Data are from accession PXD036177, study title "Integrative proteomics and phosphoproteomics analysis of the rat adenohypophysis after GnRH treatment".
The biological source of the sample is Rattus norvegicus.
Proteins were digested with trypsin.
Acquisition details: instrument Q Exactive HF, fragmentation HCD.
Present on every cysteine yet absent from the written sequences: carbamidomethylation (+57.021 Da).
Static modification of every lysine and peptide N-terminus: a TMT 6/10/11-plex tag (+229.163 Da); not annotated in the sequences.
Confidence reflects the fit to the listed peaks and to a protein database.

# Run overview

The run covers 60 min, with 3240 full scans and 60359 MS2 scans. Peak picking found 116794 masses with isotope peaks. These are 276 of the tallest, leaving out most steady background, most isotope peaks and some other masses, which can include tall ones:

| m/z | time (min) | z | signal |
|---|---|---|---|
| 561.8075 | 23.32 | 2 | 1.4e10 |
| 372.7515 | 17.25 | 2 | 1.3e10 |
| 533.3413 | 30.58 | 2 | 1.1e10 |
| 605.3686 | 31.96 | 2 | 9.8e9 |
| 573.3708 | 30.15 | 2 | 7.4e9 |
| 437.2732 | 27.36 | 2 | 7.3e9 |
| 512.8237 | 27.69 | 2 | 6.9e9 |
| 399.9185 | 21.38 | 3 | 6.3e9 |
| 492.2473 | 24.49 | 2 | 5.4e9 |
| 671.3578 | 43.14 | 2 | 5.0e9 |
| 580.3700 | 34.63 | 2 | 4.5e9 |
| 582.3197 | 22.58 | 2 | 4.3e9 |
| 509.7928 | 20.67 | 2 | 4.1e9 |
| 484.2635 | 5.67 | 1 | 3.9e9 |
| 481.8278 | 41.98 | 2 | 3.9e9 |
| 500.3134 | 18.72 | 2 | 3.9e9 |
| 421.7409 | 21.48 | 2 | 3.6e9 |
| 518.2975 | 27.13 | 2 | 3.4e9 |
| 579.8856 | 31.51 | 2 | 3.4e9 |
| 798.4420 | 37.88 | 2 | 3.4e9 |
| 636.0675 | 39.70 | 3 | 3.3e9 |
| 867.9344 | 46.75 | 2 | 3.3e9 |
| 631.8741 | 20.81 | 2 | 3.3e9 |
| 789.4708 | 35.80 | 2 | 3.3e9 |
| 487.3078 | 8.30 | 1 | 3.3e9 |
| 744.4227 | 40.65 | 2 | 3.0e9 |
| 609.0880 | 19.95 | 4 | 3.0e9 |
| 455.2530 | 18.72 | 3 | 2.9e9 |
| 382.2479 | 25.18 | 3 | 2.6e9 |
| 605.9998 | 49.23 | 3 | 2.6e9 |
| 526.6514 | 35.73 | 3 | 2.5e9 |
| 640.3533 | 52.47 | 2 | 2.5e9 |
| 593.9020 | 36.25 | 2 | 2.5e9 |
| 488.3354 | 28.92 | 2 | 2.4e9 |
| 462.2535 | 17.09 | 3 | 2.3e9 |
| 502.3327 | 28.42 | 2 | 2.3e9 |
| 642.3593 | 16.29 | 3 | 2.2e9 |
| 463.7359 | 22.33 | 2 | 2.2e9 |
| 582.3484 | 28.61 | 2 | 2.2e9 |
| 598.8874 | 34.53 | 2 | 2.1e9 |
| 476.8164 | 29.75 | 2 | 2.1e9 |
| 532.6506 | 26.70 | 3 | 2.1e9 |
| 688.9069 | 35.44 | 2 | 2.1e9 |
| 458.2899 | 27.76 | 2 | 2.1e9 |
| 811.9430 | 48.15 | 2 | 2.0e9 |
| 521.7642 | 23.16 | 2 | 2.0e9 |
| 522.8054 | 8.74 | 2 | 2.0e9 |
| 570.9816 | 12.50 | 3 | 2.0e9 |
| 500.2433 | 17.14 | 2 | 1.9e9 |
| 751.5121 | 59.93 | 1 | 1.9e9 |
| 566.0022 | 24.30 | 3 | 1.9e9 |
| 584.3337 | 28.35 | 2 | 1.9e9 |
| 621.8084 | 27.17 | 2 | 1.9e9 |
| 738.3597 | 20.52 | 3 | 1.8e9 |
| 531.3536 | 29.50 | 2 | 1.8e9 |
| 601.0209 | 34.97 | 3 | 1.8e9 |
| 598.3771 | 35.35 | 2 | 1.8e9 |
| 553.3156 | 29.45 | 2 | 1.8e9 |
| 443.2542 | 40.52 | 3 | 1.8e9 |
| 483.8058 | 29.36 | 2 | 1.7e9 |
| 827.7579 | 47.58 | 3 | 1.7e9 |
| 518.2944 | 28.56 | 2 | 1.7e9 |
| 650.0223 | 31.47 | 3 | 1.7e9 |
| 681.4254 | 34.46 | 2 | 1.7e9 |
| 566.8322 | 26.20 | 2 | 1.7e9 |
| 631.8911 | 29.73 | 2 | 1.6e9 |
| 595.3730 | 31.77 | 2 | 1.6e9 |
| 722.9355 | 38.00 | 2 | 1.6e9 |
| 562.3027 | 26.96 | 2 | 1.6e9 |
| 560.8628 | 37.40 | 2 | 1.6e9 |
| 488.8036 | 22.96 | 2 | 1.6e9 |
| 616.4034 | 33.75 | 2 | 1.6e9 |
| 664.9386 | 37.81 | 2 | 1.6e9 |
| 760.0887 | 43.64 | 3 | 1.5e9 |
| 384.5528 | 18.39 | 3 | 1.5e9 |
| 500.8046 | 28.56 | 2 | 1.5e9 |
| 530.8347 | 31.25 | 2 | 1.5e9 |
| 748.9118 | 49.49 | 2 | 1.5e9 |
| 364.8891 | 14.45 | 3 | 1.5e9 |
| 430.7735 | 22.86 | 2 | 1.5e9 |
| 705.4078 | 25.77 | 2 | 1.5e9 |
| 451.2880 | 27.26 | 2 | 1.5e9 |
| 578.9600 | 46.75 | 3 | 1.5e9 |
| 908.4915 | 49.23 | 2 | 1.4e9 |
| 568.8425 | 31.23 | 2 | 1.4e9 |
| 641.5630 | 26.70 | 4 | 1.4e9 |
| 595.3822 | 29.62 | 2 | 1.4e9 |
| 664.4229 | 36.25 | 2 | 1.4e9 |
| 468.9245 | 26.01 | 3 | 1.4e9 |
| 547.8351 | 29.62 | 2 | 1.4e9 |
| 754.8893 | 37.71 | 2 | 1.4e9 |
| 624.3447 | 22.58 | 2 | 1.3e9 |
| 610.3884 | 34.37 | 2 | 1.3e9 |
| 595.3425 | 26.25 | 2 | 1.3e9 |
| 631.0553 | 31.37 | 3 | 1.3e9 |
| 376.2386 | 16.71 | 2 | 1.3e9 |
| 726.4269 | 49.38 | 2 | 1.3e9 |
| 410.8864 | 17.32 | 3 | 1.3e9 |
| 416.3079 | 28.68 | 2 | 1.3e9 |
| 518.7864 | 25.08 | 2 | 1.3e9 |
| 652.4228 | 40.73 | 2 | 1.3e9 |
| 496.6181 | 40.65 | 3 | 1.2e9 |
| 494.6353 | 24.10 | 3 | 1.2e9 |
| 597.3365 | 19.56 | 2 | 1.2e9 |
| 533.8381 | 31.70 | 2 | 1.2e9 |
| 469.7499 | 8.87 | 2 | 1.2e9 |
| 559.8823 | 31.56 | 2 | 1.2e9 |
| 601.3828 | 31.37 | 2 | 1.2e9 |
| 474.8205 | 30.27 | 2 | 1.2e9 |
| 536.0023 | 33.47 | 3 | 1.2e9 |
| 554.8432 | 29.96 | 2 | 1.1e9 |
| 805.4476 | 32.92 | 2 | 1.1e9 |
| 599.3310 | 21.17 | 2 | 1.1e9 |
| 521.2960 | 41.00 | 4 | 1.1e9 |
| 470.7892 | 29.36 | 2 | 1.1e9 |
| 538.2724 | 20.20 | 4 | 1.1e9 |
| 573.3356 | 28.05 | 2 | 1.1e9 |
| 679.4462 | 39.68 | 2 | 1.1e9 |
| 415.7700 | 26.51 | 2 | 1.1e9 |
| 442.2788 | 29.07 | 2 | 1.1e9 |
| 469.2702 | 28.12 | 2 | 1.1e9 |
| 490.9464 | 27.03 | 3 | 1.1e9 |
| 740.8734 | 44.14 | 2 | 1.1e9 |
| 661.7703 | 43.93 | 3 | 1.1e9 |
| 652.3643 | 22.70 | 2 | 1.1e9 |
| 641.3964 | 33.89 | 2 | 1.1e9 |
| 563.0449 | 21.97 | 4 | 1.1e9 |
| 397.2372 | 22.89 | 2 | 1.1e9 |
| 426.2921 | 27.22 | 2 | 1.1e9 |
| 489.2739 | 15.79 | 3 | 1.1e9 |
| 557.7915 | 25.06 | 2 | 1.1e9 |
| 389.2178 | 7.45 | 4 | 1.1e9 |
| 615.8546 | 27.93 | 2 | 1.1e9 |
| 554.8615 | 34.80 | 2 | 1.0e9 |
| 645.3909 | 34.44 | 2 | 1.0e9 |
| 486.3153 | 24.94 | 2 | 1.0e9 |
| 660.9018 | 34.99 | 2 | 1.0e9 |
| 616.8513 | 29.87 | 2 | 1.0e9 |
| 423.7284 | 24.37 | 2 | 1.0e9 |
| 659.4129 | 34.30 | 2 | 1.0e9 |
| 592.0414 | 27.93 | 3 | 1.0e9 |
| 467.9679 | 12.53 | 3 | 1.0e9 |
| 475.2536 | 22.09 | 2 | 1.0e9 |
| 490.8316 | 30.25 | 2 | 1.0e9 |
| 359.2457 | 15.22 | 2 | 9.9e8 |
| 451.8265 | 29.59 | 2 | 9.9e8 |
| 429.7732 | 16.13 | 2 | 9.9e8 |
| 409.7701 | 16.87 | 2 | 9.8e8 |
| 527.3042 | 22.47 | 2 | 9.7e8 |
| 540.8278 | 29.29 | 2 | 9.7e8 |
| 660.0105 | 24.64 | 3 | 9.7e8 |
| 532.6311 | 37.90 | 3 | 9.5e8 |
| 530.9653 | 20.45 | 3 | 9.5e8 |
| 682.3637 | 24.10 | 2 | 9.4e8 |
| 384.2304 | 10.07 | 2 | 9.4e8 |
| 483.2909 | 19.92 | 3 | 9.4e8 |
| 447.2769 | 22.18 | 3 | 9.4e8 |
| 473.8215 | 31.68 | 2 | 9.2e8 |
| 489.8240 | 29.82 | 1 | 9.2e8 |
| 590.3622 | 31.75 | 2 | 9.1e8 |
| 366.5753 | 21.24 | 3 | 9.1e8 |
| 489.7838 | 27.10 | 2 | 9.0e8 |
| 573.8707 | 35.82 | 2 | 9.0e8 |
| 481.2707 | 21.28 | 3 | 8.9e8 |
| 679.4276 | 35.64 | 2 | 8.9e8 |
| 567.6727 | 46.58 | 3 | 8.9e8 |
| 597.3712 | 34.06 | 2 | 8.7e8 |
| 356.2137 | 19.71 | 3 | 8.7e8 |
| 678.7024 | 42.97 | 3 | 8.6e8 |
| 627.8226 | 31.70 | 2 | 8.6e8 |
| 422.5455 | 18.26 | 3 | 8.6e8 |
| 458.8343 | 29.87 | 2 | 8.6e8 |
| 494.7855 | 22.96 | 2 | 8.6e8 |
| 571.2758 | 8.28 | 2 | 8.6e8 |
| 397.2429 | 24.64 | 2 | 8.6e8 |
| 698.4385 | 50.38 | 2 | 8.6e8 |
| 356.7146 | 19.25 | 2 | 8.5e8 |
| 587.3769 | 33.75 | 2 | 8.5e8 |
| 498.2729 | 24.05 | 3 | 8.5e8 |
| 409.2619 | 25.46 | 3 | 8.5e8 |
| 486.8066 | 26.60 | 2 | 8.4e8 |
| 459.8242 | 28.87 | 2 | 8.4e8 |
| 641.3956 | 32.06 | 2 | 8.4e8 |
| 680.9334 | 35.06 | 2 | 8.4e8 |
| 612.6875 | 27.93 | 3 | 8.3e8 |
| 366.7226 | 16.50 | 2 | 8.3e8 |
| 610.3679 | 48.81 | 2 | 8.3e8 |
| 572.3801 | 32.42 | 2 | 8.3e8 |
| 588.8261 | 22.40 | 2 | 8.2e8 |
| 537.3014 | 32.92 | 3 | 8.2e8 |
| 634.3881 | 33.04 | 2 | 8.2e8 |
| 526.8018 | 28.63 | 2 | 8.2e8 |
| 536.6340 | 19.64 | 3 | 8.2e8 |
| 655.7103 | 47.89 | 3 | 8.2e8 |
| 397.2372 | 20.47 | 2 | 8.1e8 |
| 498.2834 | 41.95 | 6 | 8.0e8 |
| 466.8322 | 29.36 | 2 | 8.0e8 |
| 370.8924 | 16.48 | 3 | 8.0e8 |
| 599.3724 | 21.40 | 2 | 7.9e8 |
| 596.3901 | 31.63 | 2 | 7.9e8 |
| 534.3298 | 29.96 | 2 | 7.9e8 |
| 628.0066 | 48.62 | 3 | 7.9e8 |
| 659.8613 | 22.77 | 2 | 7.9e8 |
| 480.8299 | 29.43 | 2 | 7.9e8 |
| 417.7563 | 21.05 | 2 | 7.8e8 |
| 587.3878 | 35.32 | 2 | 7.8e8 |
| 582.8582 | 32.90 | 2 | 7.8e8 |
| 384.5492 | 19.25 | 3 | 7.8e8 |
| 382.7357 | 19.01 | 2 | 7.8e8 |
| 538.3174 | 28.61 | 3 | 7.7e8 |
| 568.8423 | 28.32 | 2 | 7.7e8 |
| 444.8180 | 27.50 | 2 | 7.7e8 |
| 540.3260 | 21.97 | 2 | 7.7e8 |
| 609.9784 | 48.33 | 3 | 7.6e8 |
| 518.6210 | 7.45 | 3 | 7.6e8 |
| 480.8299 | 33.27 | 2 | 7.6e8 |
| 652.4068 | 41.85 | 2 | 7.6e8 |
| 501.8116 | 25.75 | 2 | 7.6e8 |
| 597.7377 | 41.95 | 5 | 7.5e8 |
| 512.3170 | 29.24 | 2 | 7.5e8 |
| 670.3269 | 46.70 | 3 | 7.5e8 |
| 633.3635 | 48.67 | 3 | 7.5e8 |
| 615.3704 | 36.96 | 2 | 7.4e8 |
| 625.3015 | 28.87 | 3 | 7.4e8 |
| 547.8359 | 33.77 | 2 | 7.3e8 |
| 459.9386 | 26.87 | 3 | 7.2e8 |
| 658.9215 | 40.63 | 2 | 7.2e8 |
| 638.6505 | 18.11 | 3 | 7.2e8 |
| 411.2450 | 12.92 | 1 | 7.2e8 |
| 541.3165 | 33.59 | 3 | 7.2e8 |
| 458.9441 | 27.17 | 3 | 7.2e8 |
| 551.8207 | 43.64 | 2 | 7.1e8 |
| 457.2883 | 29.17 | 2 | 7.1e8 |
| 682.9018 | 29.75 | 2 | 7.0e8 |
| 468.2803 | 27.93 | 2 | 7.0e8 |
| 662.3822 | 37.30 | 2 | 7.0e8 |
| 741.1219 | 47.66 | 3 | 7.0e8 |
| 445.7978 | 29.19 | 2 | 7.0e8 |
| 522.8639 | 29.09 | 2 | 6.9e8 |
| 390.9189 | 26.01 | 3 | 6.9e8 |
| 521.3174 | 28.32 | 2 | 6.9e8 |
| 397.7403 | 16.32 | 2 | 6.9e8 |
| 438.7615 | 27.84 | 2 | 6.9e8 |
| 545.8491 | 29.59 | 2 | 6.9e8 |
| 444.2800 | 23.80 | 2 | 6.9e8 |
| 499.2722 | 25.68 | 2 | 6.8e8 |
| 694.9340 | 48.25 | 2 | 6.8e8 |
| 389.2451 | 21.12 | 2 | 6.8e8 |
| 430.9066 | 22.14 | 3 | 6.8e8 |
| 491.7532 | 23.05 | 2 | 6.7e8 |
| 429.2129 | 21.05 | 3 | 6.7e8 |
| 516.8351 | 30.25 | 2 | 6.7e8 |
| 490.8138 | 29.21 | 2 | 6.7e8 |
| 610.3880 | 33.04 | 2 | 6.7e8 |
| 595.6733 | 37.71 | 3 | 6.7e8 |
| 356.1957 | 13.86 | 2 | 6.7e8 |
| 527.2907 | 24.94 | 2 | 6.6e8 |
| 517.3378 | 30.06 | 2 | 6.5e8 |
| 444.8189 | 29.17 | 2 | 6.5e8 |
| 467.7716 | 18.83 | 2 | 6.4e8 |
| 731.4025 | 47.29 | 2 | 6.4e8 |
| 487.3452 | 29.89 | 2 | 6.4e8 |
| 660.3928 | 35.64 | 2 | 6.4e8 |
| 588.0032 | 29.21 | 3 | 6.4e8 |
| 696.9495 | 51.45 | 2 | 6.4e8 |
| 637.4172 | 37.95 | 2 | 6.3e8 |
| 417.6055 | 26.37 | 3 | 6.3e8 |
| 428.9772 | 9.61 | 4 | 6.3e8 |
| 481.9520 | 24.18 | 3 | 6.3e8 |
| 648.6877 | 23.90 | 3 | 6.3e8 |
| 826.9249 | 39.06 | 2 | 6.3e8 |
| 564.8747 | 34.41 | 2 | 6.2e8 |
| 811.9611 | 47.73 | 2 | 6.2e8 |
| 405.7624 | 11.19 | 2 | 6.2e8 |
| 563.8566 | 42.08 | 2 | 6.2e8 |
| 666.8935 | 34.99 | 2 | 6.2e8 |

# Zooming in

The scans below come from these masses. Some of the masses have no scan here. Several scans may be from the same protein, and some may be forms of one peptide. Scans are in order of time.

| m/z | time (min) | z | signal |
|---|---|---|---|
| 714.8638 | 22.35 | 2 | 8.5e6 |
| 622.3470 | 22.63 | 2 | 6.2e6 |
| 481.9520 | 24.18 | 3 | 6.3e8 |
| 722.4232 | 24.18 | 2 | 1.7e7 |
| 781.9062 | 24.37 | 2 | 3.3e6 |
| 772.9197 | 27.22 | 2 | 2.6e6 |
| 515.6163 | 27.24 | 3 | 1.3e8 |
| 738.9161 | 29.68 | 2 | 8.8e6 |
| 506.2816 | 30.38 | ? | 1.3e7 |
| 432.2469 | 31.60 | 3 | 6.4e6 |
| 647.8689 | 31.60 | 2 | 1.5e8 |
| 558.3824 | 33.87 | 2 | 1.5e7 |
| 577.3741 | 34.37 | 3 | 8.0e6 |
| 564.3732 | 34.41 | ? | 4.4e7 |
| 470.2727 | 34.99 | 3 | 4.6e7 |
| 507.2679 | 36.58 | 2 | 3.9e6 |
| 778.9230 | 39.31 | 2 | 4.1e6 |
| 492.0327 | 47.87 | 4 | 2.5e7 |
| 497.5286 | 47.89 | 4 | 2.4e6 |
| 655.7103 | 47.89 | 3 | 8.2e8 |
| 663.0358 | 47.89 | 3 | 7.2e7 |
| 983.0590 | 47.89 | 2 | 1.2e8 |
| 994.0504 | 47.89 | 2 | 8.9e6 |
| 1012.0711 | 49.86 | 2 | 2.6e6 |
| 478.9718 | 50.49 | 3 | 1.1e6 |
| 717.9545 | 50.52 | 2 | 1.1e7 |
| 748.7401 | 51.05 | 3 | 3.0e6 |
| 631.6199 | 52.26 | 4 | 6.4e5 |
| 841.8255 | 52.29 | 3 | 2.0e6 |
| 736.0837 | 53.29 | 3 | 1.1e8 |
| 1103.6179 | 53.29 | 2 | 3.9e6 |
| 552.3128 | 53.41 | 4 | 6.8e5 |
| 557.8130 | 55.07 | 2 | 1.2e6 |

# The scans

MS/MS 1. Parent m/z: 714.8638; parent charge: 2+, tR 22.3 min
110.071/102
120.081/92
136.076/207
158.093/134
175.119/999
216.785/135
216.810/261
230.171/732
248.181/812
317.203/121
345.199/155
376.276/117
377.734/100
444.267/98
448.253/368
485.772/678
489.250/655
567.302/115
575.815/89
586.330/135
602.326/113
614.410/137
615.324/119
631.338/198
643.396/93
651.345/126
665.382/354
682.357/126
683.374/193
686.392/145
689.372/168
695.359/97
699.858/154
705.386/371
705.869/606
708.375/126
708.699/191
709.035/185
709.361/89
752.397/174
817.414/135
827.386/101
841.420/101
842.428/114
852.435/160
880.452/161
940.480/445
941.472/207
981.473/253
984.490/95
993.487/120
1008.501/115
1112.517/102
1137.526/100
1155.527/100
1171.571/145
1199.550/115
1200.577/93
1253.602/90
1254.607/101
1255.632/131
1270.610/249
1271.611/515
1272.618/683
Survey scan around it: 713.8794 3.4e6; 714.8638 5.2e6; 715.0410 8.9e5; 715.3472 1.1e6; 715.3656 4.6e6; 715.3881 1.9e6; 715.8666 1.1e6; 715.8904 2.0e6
Interpreted peaks:
175.119 → y1 +R
448.253 → y4 +SSV
827.386 → y7 +SYE
940.480 → y8 +L
1112.517 → y10 +GD
317.203 → b1 +S
489.250 → b3 +GD
602.326 → b4 +L
689.372 → b5 +S
852.435 → b6 +Y
981.473 → b7 +E
1155.527 → b9 +SS
1254.607 → b10 +V
158.093 → y1-NH3
1137.526 → b9-H2O
705.869 → precursor-H2O^2
136.076 → Y immonium
230.171 → intact tag
Possible sequences:
  SGDLSYESSVR 99%
From: Extracellular matrix organizing protein FRAS1 (Fras1, A0A8I6AIZ0)

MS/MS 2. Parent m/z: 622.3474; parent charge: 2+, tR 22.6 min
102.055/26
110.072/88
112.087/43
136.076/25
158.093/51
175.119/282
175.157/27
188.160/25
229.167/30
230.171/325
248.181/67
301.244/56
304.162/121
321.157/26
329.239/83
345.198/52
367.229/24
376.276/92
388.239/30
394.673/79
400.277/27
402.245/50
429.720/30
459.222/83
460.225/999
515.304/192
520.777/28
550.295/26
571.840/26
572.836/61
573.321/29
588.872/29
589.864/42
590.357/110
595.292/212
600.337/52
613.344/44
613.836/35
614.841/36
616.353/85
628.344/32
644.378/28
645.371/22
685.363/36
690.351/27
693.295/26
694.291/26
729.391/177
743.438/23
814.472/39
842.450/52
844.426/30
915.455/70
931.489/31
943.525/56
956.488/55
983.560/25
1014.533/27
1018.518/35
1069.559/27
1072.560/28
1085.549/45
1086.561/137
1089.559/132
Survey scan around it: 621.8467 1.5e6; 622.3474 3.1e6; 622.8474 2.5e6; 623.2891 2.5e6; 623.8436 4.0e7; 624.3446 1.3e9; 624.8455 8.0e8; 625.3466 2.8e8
Interpreted peaks:
175.119 → y1 +R
402.245 → y3 +NL
628.344 → y5 +PE
729.391 → y6 +T
844.426 → y7 +D
915.455 → y8 +A
329.239 → b1 +V
400.277 → b2 +A
515.304 → b3 +D
616.353 → b4 +T
842.450 → b6 +PE
956.488 → b7 +N
158.093 → y1-NH3
301.244 → a1
613.344 → precursor-H2O^2
613.836 → precursor-NH3^2
102.055 → E immonium
112.087 → R-NH3 immonium
230.171 → intact tag
Possible sequences:
  VADTPENLR 99%
From: Lasp-2 (Nebl, A6JM82)

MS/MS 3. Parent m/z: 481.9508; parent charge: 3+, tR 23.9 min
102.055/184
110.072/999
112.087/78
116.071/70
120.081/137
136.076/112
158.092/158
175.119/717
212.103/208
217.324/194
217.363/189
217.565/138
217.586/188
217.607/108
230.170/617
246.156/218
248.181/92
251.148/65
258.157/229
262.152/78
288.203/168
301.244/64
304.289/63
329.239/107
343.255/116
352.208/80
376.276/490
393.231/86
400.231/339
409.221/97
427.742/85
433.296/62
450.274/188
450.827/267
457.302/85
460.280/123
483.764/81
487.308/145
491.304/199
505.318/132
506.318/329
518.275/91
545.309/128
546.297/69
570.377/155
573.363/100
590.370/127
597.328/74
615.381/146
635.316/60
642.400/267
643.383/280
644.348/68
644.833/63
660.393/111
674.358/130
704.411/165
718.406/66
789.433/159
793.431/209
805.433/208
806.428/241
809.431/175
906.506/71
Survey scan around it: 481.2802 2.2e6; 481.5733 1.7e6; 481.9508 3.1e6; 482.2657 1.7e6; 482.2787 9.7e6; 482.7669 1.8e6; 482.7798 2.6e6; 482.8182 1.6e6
Interpreted peaks:
376.276 → y1 +K
491.304 → y2 +D
246.156 → y2^2
590.370 → y3 +V
704.411 → y4 +N
343.255 → b1 +I
506.318 → b2 +Y
643.383 → b3 +H
427.742 → b5^2 +PN
615.381 → a3
110.072 → H immonium
136.076 → Y immonium
230.170 → intact tag
Possible sequences:
  IYHPNVDK 99%
From: Ubiquitin-conjugating enzyme E2 N (Ube2n, Q9EQX9)

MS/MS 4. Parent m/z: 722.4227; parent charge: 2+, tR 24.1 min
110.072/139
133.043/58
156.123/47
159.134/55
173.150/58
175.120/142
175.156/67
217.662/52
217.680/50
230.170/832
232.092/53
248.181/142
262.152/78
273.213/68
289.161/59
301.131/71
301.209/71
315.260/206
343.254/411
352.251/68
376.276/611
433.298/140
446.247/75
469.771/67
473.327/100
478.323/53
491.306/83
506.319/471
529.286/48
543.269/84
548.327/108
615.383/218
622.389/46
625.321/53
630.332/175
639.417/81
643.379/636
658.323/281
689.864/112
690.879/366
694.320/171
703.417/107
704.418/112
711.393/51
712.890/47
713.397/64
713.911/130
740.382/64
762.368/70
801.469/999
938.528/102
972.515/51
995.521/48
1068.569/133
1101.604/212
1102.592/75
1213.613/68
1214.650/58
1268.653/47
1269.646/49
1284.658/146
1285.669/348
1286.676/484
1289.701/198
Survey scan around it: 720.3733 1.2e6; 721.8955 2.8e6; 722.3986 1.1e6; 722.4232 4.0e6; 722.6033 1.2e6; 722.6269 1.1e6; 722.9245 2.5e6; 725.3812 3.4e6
The same neutral mass as scan 3, at another charge and at about the same time. Shared peaks include scan 3's b1, b2, b3, y1, y2 and y4.
Interpreted peaks:
376.276 → y1 +K
491.306 → y2 +D
704.418 → y4 +NV
801.469 → y5 +P
938.528 → y6 +H
469.771 → y6^2
1101.604 → y7 +Y
343.254 → b1 +I
506.319 → b2 +Y
643.379 → b3 +H
1068.569 → b7
315.260 → a1
478.323 → a2
615.383 → a3
713.911 → precursor-NH3^2
301.131 → int. YH
110.072 → H immonium
230.170 → intact tag
Possible sequences:
  IYHPNVDK 99%
From: Ubiquitin-conjugating enzyme E2 N (Ube2n, Q9EQX9)

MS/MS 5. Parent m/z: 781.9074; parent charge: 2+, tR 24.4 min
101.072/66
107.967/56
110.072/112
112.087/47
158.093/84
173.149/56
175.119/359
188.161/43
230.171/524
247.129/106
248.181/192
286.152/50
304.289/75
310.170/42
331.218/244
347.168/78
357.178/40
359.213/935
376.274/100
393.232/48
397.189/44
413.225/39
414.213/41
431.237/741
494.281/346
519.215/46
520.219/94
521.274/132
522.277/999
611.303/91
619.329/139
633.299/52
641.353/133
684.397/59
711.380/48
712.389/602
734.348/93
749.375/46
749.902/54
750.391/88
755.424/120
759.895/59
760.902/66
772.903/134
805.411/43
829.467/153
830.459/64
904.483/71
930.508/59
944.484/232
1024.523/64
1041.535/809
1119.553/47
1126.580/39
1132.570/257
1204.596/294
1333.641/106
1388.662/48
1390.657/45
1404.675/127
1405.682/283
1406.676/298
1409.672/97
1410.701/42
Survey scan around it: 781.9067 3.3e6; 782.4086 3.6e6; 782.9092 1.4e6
Interpreted peaks:
175.119 → y1 +R
431.237 → y3 +QQ
633.299 → y5 +SD
734.348 → y6 +T
944.484 → y8 +PI
1041.535 → y9 +P
521.274 → y9^2
1204.596 → y10 +Y
359.213 → b1 +E
522.277 → b2 +Y
619.329 → b3 +P
829.467 → b5 +PI
930.508 → b6 +T
1132.570 → b8 +SD
158.093 → y1-NH3
286.152 → y2-NH3
413.225 → y3-H2O
414.213 → y3-NH3
331.218 → a1
494.281 → a2
772.903 → precursor-H2O^2
611.303 → int. PPITSD
101.072 → Q immonium
112.087 → R-NH3 immonium
230.171 → intact tag
Possible sequences:
  EYPPITSDQQR 99%
From: Occludin (Ocln, Q6P6T5)

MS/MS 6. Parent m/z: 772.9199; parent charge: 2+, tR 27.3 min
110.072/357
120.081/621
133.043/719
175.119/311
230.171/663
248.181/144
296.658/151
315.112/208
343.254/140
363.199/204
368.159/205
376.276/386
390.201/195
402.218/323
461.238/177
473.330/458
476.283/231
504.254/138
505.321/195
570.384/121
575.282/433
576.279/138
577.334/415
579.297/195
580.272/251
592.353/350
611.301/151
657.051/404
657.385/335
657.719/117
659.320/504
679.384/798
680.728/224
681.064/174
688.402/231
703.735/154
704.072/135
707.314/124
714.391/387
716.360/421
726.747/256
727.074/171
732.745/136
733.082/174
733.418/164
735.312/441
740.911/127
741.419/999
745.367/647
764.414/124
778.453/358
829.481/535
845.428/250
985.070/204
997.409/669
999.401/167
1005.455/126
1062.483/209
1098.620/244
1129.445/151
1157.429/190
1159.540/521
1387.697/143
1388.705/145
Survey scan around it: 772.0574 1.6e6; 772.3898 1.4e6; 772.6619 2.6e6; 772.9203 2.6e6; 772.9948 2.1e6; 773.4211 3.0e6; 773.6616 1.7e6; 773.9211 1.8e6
Interpreted peaks:
376.276 → y1 +K
473.330 → y2 +P
829.481 → y5 +PQM
579.297 → b3 +DFS
716.360 → b4 +H
576.279 → b8-H2O^2
764.414 → precursor-NH3^2
110.072 → H immonium
120.081 → F immonium
230.171 → intact tag
Possible sequences:
  DFSHPQMPK 98%
From: T-complex protein 1 subunit epsilon (Cct5, Q68FQ0)

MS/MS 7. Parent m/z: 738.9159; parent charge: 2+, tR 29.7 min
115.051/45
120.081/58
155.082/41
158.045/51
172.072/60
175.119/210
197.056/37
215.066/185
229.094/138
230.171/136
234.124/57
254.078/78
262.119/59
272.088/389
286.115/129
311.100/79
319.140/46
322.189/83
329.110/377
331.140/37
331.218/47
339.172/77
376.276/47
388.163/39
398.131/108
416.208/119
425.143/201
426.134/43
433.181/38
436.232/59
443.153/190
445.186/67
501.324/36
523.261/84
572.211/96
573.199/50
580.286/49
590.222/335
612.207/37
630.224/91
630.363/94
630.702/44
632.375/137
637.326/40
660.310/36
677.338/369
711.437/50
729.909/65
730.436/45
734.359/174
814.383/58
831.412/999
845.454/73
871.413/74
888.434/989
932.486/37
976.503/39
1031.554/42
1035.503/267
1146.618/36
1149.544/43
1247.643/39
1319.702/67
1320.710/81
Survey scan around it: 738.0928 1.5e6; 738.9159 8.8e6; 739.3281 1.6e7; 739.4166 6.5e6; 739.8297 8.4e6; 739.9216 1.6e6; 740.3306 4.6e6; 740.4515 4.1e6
Interpreted peaks:
175.119 → y1 +R
632.375 → y6
976.503 → y9 +QTD
1146.618 → y11 +GI
331.218 → b1 +T
501.324 → b3 +GI
730.436 → b5 +QT
845.454 → b6 +D
932.486 → b7 +S
1031.554 → b8 +V
831.412 → y8-NH3
416.208 → y8-NH3^2
729.909 → precursor-H2O^2
230.171 → intact tag
Possible sequences:
  TGIQTDSVLSAR 99%
From: Extracellular matrix organizing protein FRAS1 (Fras1, A0A8I6AIZ0)

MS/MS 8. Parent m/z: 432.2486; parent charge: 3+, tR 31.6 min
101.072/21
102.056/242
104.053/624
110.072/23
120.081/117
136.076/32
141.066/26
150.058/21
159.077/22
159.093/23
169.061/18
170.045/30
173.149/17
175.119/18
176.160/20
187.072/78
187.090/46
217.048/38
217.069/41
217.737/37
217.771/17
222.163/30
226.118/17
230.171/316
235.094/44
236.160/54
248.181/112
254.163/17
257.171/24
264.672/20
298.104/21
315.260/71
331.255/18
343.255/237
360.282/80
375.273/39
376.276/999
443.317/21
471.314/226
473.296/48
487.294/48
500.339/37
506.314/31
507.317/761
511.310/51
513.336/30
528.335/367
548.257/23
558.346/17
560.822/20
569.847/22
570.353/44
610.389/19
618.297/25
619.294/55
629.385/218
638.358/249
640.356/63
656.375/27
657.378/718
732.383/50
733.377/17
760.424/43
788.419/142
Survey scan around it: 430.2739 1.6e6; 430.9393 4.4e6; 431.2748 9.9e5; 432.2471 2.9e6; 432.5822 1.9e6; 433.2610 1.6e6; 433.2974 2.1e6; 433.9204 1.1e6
Interpreted peaks:
376.276 → y1 +K
507.317 → y2 +M
254.163 → y2^2
638.358 → y3 +M
343.255 → b1 +L
471.314 → b2 +Q
528.335 → b3 +G
657.378 → b4 +E
788.419 → b5 +M
511.310 → b3-NH3
640.356 → b4-NH3
315.260 → a1
443.317 → a2
500.339 → a3
629.385 → a4
760.424 → a5
159.077 → int. GE-CO
169.061 → int. GE-H2O
187.072 → int. GE
101.072 → Q immonium
102.056 → E immonium
104.053 → M immonium
230.171 → intact tag
Possible sequences:
  LQGEMMK 99%
From: Vesicle-associated membrane protein-associated protein A (Vapa, Q9Z270)

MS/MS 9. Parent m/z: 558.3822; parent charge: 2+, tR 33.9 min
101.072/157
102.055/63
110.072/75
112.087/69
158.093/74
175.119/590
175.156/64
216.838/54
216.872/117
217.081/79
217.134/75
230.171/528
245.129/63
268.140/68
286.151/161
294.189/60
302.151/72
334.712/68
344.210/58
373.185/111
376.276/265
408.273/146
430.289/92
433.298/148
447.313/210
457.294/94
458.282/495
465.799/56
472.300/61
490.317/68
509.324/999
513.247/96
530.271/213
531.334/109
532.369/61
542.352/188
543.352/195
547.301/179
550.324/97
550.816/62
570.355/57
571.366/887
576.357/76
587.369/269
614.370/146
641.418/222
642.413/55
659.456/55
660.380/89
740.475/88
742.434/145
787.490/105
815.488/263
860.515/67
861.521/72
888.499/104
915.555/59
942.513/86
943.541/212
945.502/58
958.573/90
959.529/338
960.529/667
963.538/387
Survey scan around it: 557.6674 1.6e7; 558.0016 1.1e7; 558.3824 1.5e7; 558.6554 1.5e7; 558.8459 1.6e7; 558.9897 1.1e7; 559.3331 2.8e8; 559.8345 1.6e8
Interpreted peaks:
376.276 → y1 +K
447.313 → y2 +A
659.456 → y4 +VL
457.294 → b3 +VAG
740.475 → b6 +VLA
430.289 → y2-NH3
230.171 → intact tag
Possible sequences:
  VAGVLAK 80%
From: Probasin (Pbsn, P15399), if the peptide is right

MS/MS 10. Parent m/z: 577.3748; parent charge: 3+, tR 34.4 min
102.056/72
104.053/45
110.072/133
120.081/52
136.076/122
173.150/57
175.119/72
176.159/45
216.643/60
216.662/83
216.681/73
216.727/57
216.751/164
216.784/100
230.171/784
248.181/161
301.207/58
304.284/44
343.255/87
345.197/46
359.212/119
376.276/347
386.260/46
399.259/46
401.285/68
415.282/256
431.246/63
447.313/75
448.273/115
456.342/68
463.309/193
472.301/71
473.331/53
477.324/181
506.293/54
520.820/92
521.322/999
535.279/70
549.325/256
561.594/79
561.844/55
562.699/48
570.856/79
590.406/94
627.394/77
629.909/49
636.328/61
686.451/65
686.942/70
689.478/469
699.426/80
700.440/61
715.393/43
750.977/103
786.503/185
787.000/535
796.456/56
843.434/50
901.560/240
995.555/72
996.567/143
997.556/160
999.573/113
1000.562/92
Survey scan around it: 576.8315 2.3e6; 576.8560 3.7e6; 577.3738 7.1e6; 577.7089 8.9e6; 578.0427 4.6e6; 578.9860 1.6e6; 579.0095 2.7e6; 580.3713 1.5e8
Interpreted peaks:
376.276 → y1 +K
477.324 → y2 +T
590.406 → y3 +I
689.478 → y4 +V
901.560 → y6 +PD
629.909 → y7^2 +K
686.451 → y8^2 +L
359.212 → b1 +E
472.301 → b2 +L
415.282 → b3^2 +K
521.322 → b5^2 +PD
570.856 → b6^2 +V
627.394 → b7^2 +I
786.503 → y5-H2O
561.844 → b6-H2O^2
102.056 → E immonium
230.171 → intact tag
Possible sequences:
  ELKPDVITK 99%
From: Serum response factor-binding protein 1 (Srfbp1, Q66H19)

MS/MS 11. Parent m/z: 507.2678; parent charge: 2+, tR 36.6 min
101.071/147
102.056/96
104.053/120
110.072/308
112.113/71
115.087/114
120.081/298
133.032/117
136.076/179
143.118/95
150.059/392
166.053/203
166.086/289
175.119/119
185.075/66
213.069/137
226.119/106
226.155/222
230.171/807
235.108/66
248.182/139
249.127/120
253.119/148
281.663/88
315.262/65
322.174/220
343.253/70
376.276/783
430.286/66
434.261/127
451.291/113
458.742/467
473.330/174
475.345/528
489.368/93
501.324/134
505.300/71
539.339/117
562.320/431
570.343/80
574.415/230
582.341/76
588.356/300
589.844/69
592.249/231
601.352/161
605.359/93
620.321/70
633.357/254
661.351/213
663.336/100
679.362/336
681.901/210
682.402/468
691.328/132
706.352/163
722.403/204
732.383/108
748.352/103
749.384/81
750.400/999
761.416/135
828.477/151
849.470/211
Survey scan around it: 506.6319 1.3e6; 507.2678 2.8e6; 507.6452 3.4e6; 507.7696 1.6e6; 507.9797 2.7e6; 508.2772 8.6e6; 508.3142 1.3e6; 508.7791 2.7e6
Interpreted peaks:
166.086 → y1 +F
253.119 → y2 +S
434.261 → b2 +GF
562.320 → b3 +Q
633.357 → b4 +A
761.416 → b5 +Q
235.108 → y2-H2O
605.359 → a4
101.071 → Q immonium
120.081 → F immonium
230.171 → intact tag
Possible sequences:
  GFQAQSF 60%
From: Extracellular matrix organizing protein FRAS1 (Fras1, A0A8I6AIZ0), if the peptide is right

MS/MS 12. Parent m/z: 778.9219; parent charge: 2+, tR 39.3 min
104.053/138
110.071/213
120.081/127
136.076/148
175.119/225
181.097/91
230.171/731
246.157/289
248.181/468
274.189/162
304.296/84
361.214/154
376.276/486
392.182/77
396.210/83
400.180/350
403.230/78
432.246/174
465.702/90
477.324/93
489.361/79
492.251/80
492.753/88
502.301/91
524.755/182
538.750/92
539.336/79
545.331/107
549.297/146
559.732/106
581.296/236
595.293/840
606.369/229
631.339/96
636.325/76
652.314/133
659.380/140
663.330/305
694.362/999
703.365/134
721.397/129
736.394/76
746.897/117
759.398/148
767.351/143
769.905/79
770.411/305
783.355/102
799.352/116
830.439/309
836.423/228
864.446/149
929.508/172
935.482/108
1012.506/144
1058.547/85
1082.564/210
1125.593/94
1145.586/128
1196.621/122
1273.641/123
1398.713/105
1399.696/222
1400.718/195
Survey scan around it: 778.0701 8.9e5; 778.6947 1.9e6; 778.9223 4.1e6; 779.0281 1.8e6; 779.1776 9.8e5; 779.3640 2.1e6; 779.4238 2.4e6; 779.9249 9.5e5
Interpreted peaks:
376.276 → y1 +K
539.336 → y2 +Y
1012.506 → y6
1125.593 → y7 +L
1196.621 → y8 +A
361.214 → b1 +M
432.246 → b2 +A
545.331 → b3 +L
659.380 → b4 +N
769.905 → precursor-H2O^2
770.411 → precursor-NH3^2
104.053 → M immonium
136.076 → Y immonium
230.171 → intact tag
Possible sequences:
  MALNMNNYK 99%
From: Lasp-2 (Nebl, A6JM82)

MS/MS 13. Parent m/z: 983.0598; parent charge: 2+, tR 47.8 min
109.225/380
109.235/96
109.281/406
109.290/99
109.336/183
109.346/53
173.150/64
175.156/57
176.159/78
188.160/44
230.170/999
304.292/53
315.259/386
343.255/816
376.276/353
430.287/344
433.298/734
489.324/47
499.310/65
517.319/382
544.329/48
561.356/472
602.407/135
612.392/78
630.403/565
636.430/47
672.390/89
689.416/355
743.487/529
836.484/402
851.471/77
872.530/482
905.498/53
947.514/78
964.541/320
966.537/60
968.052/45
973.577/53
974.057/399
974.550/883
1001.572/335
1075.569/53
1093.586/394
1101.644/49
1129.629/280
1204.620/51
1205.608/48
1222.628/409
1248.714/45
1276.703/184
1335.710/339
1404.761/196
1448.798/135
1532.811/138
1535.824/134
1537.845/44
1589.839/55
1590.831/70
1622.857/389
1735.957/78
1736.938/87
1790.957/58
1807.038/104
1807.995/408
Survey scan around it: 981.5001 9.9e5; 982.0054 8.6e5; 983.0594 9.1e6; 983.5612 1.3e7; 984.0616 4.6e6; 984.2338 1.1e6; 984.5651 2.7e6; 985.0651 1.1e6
Interpreted peaks:
376.276 → y1 +K
433.298 → y2 +G
561.356 → y3 +Q
689.416 → y4 +Q
836.484 → y5 +F
964.541 → y6 +Q
1093.586 → y7 +E
1222.628 → y8 +E
1335.710 → y9 +L
1448.798 → y10 +L
1535.824 → y11 +S
1622.857 → y12 +S
343.255 → b1 +I
430.287 → b2 +S
517.319 → b3 +S
630.403 → b4 +L
743.487 → b5 +L
872.530 → b6 +E
1001.572 → b7 +E
1129.629 → b8 +Q
1276.703 → b9 +F
1404.761 → b10 +Q
1532.811 → b11 +Q
1589.839 → b12 +G
544.329 → y3-NH3
672.390 → y4-NH3
947.514 → y6-NH3
1075.569 → y7-H2O
1204.620 → y8-H2O
1205.608 → y8-NH3
499.310 → b3-H2O
612.392 → b4-H2O
315.259 → a1
489.324 → a3
602.407 → a4
973.577 → a7
1101.644 → a8
974.057 → precursor-H2O^2
974.550 → precursor-NH3^2
230.170 → intact tag
1590.831 → b12 13C
Possible sequences:
  ISSLLEEQFQQGK 99%
From: Small ribosomal subunit protein eS8 (Rps8, P62243)

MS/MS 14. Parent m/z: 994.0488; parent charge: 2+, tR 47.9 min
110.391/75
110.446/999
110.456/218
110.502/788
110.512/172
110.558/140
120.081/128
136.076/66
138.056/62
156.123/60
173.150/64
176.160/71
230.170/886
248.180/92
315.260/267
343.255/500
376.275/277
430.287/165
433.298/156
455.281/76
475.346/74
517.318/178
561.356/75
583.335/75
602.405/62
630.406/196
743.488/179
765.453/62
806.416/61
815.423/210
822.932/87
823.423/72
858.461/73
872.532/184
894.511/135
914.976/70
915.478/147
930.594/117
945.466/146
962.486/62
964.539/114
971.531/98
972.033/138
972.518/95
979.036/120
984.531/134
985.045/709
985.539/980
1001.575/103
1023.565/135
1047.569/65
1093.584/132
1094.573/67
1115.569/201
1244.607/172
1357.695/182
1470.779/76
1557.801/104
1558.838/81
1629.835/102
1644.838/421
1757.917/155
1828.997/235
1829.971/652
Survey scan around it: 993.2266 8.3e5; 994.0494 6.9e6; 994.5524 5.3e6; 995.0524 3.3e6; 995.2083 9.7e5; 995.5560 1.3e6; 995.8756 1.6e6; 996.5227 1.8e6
Against scan 13, this peptide measures about 21.98 Da heavier. The peaks in common include scan 13's b3, b4, b5, b6, y1, y2, y3 and y6. Moved by the same mass: that scan's b7 to 1023.565, y7 to 1115.569, y8 to 1244.607, y9 to 1357.695, y10 to 1470.779.
Interpreted peaks:
376.275 → y1 +K
433.298 → y2 +G
561.356 → y3 +Q
964.539 → y6 +QFQ
1115.569 → y7 +E[Cation:Na]
1244.607 → y8 +E
1357.695 → y9 +L
1470.779 → y10 +L
1557.801 → y11 +S
1644.838 → y12 +S
822.932 → y12^2
343.255 → b1 +I
430.287 → b2 +S
517.318 → b3 +S
630.406 → b4 +L
743.488 → b5 +L
872.532 → b6 +E
1023.565 → b7 +E[Cation:Na]
315.260 → a1
602.405 → a4
985.045 → precursor-H2O^2
985.539 → precursor-NH3^2
120.081 → F immonium
230.170 → intact tag
Possible sequences:
  ISSLLEEQFQQGK + a sodium ion in place of a proton (+21.982 Da) (site open) 90%
From: Small ribosomal subunit protein eS8 (Rps8, P62243)

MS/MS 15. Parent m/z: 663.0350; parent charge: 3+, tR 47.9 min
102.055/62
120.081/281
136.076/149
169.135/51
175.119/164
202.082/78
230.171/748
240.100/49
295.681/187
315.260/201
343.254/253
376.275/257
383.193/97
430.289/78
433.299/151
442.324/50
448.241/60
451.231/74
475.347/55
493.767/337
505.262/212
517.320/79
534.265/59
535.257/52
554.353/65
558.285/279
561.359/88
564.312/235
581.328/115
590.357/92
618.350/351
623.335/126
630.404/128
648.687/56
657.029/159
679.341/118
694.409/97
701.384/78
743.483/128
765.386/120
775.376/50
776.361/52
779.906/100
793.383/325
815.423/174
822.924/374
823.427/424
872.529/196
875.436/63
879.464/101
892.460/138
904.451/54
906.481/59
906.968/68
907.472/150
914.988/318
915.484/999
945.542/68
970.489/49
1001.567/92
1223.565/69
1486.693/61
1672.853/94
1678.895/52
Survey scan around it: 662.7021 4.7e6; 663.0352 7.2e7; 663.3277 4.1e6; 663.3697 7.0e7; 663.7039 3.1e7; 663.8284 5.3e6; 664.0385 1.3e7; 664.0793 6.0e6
Same neutral mass and time as scan 14, whose b2, b3, b4, b5, b6, y2, y3 and y12^2 are here too. So this is probably the same peptide, although on its own this scan gives no match.
Interpreted peaks: nothing assigned
Possible sequences: unidentified

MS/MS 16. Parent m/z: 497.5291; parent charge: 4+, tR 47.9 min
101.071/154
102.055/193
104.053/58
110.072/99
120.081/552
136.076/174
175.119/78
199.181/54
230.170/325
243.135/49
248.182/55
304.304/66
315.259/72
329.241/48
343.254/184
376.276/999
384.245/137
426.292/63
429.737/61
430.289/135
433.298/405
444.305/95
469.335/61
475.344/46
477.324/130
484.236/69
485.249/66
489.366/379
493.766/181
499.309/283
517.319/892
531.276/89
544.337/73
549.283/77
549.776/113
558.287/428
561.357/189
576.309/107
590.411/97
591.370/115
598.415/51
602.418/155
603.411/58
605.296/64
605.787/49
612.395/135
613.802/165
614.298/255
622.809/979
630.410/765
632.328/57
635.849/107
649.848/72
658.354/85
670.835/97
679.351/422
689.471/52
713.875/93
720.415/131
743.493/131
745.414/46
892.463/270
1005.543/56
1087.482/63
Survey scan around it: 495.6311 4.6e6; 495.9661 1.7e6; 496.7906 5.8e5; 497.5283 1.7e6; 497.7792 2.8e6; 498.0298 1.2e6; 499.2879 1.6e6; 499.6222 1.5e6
Same neutral mass and time as scan 14, whose b2, b3, b4, b5, y2 and y3 recur. So it is probably the same peptide, although on its own this scan gives no match.
Interpreted peaks: nothing assigned
Possible sequences: unknown

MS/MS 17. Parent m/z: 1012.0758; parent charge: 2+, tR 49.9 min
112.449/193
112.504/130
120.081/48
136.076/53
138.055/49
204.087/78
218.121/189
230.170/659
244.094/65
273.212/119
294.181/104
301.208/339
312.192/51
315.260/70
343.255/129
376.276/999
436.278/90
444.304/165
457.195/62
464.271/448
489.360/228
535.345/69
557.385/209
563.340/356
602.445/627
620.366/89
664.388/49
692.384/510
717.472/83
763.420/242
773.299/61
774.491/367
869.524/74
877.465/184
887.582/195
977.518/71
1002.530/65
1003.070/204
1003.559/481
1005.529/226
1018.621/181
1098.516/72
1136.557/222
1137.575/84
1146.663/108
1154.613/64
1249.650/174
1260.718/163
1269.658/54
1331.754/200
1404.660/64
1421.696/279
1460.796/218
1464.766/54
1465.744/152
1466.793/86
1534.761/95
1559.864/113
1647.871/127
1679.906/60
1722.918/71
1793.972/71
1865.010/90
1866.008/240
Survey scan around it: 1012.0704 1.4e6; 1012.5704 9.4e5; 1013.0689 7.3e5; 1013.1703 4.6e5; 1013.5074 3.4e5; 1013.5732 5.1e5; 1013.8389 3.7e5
Interpreted peaks:
376.276 → y1 +K
489.360 → y2 +I
602.445 → y3 +L
717.472 → y4 +D
774.491 → y5 +G
887.582 → y6 +L
1018.621 → y7 +M
1146.663 → y8 +Q
1260.718 → y9 +N
1331.754 → y10 +A
1460.796 → y11 +E
1559.864 → y12 +V
1722.918 → y13 +Y
301.208 → b1 +A
464.271 → b2 +Y
563.340 → b3 +V
692.384 → b4 +E
763.420 → b5 +A
877.465 → b6 +N
1005.529 → b7 +Q
1136.557 → b8 +M
1249.650 → b9 +L
1421.696 → b11 +GD
1534.761 → b12 +L
1647.871 → b13 +I
1404.660 → b11-NH3
273.212 → a1
436.278 → a2
535.345 → a3
664.388 → a4
1003.070 → precursor-H2O^2
1003.559 → precursor-NH3^2
136.076 → Y immonium
230.170 → intact tag
Possible sequences:
  AYVEANQMLGDLIK 99%
From: Pyruvate carboxylase, mitochondrial (Pc, P52873)

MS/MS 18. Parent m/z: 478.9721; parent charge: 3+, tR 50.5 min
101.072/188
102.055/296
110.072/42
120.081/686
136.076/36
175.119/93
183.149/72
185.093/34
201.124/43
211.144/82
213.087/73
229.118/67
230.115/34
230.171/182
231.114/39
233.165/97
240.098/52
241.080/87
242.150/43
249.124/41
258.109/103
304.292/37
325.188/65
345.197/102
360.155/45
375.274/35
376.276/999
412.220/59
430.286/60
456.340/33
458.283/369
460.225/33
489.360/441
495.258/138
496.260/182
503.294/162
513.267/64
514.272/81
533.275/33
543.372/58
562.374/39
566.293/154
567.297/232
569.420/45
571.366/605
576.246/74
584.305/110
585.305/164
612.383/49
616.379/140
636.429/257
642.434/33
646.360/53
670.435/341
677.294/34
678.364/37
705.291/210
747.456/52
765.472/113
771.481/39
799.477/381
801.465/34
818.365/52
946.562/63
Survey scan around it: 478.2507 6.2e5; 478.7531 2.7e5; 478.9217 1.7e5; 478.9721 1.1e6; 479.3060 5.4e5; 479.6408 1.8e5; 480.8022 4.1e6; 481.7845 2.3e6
Interpreted peaks:
376.276 → y1 +K
489.360 → y2 +I
636.429 → y3 +F
765.472 → y4 +E
345.197 → b1 +D
458.283 → b2 +I
571.366 → b3 +I
670.435 → b4 +V
799.477 → b5 +E
747.456 → y4-H2O
430.286 → a2
543.372 → a3
771.481 → a5
201.124 → int. VE-CO
229.118 → int. VE
102.055 → E immonium
120.081 → F immonium
230.171 → intact tag
Possible sequences:
  DIIVEFIK 99%
From: Pre-mRNA-splicing factor 38B (Prpf38a, D3ZGL5)

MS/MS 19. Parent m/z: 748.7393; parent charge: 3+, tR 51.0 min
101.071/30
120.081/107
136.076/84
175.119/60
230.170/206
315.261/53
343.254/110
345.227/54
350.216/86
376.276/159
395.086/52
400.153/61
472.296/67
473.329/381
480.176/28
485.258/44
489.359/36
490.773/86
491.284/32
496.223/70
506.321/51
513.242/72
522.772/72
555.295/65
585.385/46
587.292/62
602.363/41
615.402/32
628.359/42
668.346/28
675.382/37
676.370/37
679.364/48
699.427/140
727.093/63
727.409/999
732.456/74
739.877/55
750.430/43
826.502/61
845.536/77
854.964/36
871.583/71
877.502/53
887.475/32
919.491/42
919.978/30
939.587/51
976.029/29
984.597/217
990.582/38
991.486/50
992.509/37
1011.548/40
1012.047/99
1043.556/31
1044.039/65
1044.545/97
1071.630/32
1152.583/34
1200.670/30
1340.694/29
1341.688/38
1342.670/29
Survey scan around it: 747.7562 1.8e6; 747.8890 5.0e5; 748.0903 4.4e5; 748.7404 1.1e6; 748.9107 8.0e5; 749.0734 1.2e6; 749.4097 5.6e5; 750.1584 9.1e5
Interpreted peaks: nothing assigned
Possible sequences: no confident match

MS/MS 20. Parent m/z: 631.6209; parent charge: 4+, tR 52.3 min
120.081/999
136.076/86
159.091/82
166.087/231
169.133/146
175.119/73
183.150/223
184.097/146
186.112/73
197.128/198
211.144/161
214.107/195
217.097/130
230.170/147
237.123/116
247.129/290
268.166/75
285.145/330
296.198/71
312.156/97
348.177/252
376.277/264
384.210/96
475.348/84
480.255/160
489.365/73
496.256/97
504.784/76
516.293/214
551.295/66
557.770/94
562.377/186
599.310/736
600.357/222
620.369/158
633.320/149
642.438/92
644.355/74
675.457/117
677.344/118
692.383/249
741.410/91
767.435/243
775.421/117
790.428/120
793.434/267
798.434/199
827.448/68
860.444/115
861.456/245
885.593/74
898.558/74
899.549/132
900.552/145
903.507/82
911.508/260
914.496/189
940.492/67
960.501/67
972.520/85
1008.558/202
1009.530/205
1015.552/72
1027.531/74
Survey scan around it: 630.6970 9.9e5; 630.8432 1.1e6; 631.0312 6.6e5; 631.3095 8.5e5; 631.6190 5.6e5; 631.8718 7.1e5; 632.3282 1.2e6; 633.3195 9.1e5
Interpreted peaks:
175.119 → y1 +R
644.355 → y6
741.410 → y7 +P
798.434 → y8 +G
504.784 → y10^2 +PI
600.357 → b4
911.508 → b7 +PVD
1008.558 → b8 +P
268.166 → int. PIG
296.198 → int. VPV
312.156 → int. PVD
120.081 → F immonium
230.170 → intact tag
Possible sequences:
  VSPSPVDPIVPVVPIGPPPAGFR 90%
From: Pyruvate carboxylase, mitochondrial (Pc, P52873)

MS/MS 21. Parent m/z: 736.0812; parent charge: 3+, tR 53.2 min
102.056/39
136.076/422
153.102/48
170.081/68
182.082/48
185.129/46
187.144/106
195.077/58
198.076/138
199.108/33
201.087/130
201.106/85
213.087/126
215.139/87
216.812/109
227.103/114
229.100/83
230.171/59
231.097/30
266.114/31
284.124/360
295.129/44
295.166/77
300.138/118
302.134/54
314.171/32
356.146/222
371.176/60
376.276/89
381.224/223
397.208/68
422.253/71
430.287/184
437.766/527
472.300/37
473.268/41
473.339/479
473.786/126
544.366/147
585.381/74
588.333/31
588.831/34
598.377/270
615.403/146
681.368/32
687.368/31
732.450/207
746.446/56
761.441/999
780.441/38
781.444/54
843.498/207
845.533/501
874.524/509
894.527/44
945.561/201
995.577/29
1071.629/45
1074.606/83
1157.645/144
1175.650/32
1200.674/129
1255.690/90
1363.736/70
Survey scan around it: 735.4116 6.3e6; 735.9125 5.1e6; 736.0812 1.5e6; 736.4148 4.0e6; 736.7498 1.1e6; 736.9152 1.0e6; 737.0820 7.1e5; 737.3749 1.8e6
Interpreted peaks:
376.276 → y1 +K
544.366 → y3 +AP
615.403 → y4 +A
746.446 → y5 +M
843.498 → y6 +P
422.253 → y6^2
472.300 → b2 +LE
585.381 → b3 +L
732.450 → b4 +F
845.533 → b5 +L
1071.629 → b7 +PE
1200.674 → b8 +E
1363.736 → b9 +Y
598.377 → y4-NH3
300.138 → int. PMA
356.146 → int. PEE
371.176 → int. PMAA
102.056 → E immonium
136.076 → Y immonium
230.171 → intact tag
Possible sequences:
  LELFLPEEYPMAAPK 99%
From: Ubiquitin-conjugating enzyme E2 N (Ube2n, Q9EQX9)

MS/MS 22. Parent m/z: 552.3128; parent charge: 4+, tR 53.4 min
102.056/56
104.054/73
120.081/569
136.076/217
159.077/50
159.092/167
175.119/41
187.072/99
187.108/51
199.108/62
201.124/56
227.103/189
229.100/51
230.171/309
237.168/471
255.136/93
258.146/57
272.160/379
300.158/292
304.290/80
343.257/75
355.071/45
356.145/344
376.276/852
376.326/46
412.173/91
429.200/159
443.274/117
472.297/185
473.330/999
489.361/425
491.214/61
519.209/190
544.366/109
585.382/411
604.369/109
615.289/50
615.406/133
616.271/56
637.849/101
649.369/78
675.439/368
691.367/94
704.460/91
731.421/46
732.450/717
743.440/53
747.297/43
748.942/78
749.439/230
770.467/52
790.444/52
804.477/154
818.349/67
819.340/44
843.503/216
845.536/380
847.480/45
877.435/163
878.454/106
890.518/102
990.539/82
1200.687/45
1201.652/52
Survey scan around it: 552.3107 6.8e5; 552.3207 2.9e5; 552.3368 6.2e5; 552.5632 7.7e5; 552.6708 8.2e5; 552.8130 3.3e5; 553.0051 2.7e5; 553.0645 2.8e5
The same neutral mass as scan 21, in a different charge state and at about the same time. Shared peaks include that scan's b3, b4, b5, b8, y1, y3, y4 and y6.
Interpreted peaks:
376.276 → y1 +K
473.330 → y2 +P
237.168 → y2^2
544.366 → y3 +A
615.406 → y4 +A
843.503 → y6 +PM
343.257 → b1 +L
472.297 → b2 +E
585.382 → b3 +L
732.450 → b4 +F
845.536 → b5 +L
1200.687 → b8 +PEE
704.460 → a4
199.108 → int. PE-CO
227.103 → int. PE
229.100 → int. PM
356.145 → int. PEE
519.209 → int. PEEY
102.056 → E immonium
104.054 → M immonium
120.081 → F immonium
136.076 → Y immonium
230.171 → intact tag
Possible sequences:
  LELFLPEEYPMAAPK 99%
From: Ubiquitin-conjugating enzyme E2 N (Ube2n, Q9EQX9)

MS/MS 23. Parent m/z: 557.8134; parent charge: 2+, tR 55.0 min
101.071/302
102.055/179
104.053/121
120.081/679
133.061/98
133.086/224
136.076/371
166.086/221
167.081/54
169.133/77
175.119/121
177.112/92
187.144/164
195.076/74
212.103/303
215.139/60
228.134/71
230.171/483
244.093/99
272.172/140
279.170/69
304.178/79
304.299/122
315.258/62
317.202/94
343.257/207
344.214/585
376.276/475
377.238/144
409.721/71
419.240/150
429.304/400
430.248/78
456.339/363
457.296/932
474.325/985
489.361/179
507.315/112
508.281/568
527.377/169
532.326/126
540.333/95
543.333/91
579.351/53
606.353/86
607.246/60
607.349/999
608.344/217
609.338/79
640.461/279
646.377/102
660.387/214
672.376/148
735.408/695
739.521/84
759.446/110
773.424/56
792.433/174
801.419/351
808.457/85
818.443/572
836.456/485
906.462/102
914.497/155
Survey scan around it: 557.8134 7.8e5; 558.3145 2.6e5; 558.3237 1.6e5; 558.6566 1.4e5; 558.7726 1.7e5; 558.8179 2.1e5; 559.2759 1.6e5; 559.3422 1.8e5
Interpreted peaks:
166.086 → y1 +F
279.170 → y2 +I
377.238 → b1 +F
508.281 → b2 +M
607.349 → b3 +V
735.408 → b4 +Q
836.456 → b5 +T
818.443 → b5-H2O
579.351 → a3
808.457 → a5
101.071 → Q immonium
104.053 → M immonium
120.081 → F immonium
230.171 → intact tag
Possible sequences:
  FMVQTIF 95%
From: Vesicle-associated membrane protein-associated protein A (Vapa, Q9Z270)

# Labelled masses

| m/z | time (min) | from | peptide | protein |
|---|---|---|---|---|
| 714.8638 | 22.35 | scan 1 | SGDLSYESSVR | Fras1 |
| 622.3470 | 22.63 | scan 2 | VADTPENLR | Nebl |
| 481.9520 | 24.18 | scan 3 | IYHPNVDK | Ube2n |
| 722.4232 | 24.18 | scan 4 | IYHPNVDK | Ube2n |
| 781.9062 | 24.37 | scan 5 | EYPPITSDQQR | Ocln |
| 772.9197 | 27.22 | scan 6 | DFSHPQMPK | Cct5 |
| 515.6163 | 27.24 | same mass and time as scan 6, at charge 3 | DFSHPQMPK | Cct5 |
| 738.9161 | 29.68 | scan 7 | TGIQTDSVLSAR | Fras1 |
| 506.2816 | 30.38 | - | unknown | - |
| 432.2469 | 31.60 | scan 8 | LQGEMMK | Vapa |
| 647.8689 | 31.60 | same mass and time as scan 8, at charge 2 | LQGEMMK | Vapa |
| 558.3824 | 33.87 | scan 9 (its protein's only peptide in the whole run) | VAGVLAK (uncertain) | Pbsn, if the peptide is right (rests on one peptide) |
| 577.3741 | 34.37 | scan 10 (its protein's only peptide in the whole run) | ELKPDVITK | Srfbp1 (rests on one peptide) |
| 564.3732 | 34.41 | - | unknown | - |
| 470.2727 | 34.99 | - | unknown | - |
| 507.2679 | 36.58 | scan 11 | GFQAQSF (uncertain) | Fras1, if the peptide is right |
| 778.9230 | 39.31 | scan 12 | MALNMNNYK | Nebl |
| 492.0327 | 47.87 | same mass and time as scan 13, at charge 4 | ISSLLEEQFQQGK | Rps8 |
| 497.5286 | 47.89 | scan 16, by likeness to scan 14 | ISSLLEEQFQQGK and a sodium ion in place of a proton (+21.982 Da), position not fixed by the fragments | Rps8 |
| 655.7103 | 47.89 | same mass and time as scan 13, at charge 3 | ISSLLEEQFQQGK | Rps8 |
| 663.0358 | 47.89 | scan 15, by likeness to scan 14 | ISSLLEEQFQQGK and a sodium ion in place of a proton (+21.982 Da), position not fixed by the fragments | Rps8 |
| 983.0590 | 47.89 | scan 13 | ISSLLEEQFQQGK | Rps8 |
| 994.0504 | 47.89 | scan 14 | ISSLLEEQFQQGK with a sodium ion in place of a proton (+21.982 Da) (unlocalised) | Rps8 |
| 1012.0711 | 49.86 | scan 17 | AYVEANQMLGDLIK | Pc |
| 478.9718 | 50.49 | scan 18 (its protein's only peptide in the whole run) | DIIVEFIK | Prpf38a (rests on one peptide) |
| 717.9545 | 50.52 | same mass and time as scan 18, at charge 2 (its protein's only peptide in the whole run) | DIIVEFIK | Prpf38a (rests on one peptide) |
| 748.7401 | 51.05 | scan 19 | unknown | - |
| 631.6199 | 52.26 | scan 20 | VSPSPVDPIVPVVPIGPPPAGFR | Pc |
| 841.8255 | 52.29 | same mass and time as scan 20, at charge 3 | VSPSPVDPIVPVVPIGPPPAGFR | Pc |
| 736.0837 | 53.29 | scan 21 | LELFLPEEYPMAAPK | Ube2n |
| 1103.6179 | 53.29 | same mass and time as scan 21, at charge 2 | LELFLPEEYPMAAPK | Ube2n |
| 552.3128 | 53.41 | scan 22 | LELFLPEEYPMAAPK | Ube2n |
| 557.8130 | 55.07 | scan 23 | FMVQTIF | Vapa |

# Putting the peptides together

- Scans 1 and 7: 2 peptides of Extracellular matrix organizing protein FRAS1 (Fras1, A0A8I6AIZ0). These scans cover residues 2946-2956 and 3515-3526 of its 4014 residues. Scan 11 may belong here too.
- Scans 2 and 12: 2 peptides of Lasp-2 (Nebl, A6JM82). These scans cover residues 37-45 and 65-73 of its 270 residues.
- Scans 3, 4, 21 and 22: 2 peptides of Ubiquitin-conjugating enzyme E2 N (Ube2n, Q9EQX9). These scans cover residues 54-68 and 75-82 of its 152 residues.
- Scans 8 and 23: 2 peptides of Vesicle-associated membrane protein-associated protein A (Vapa, Q9Z270). These scans cover residues 95-101 and 182-188 of its 249 residues.
- Scans 17 and 20: 2 peptides of Pyruvate carboxylase, mitochondrial (Pc, P52873). These scans cover residues 520-542 and 893-906 of its 1178 residues.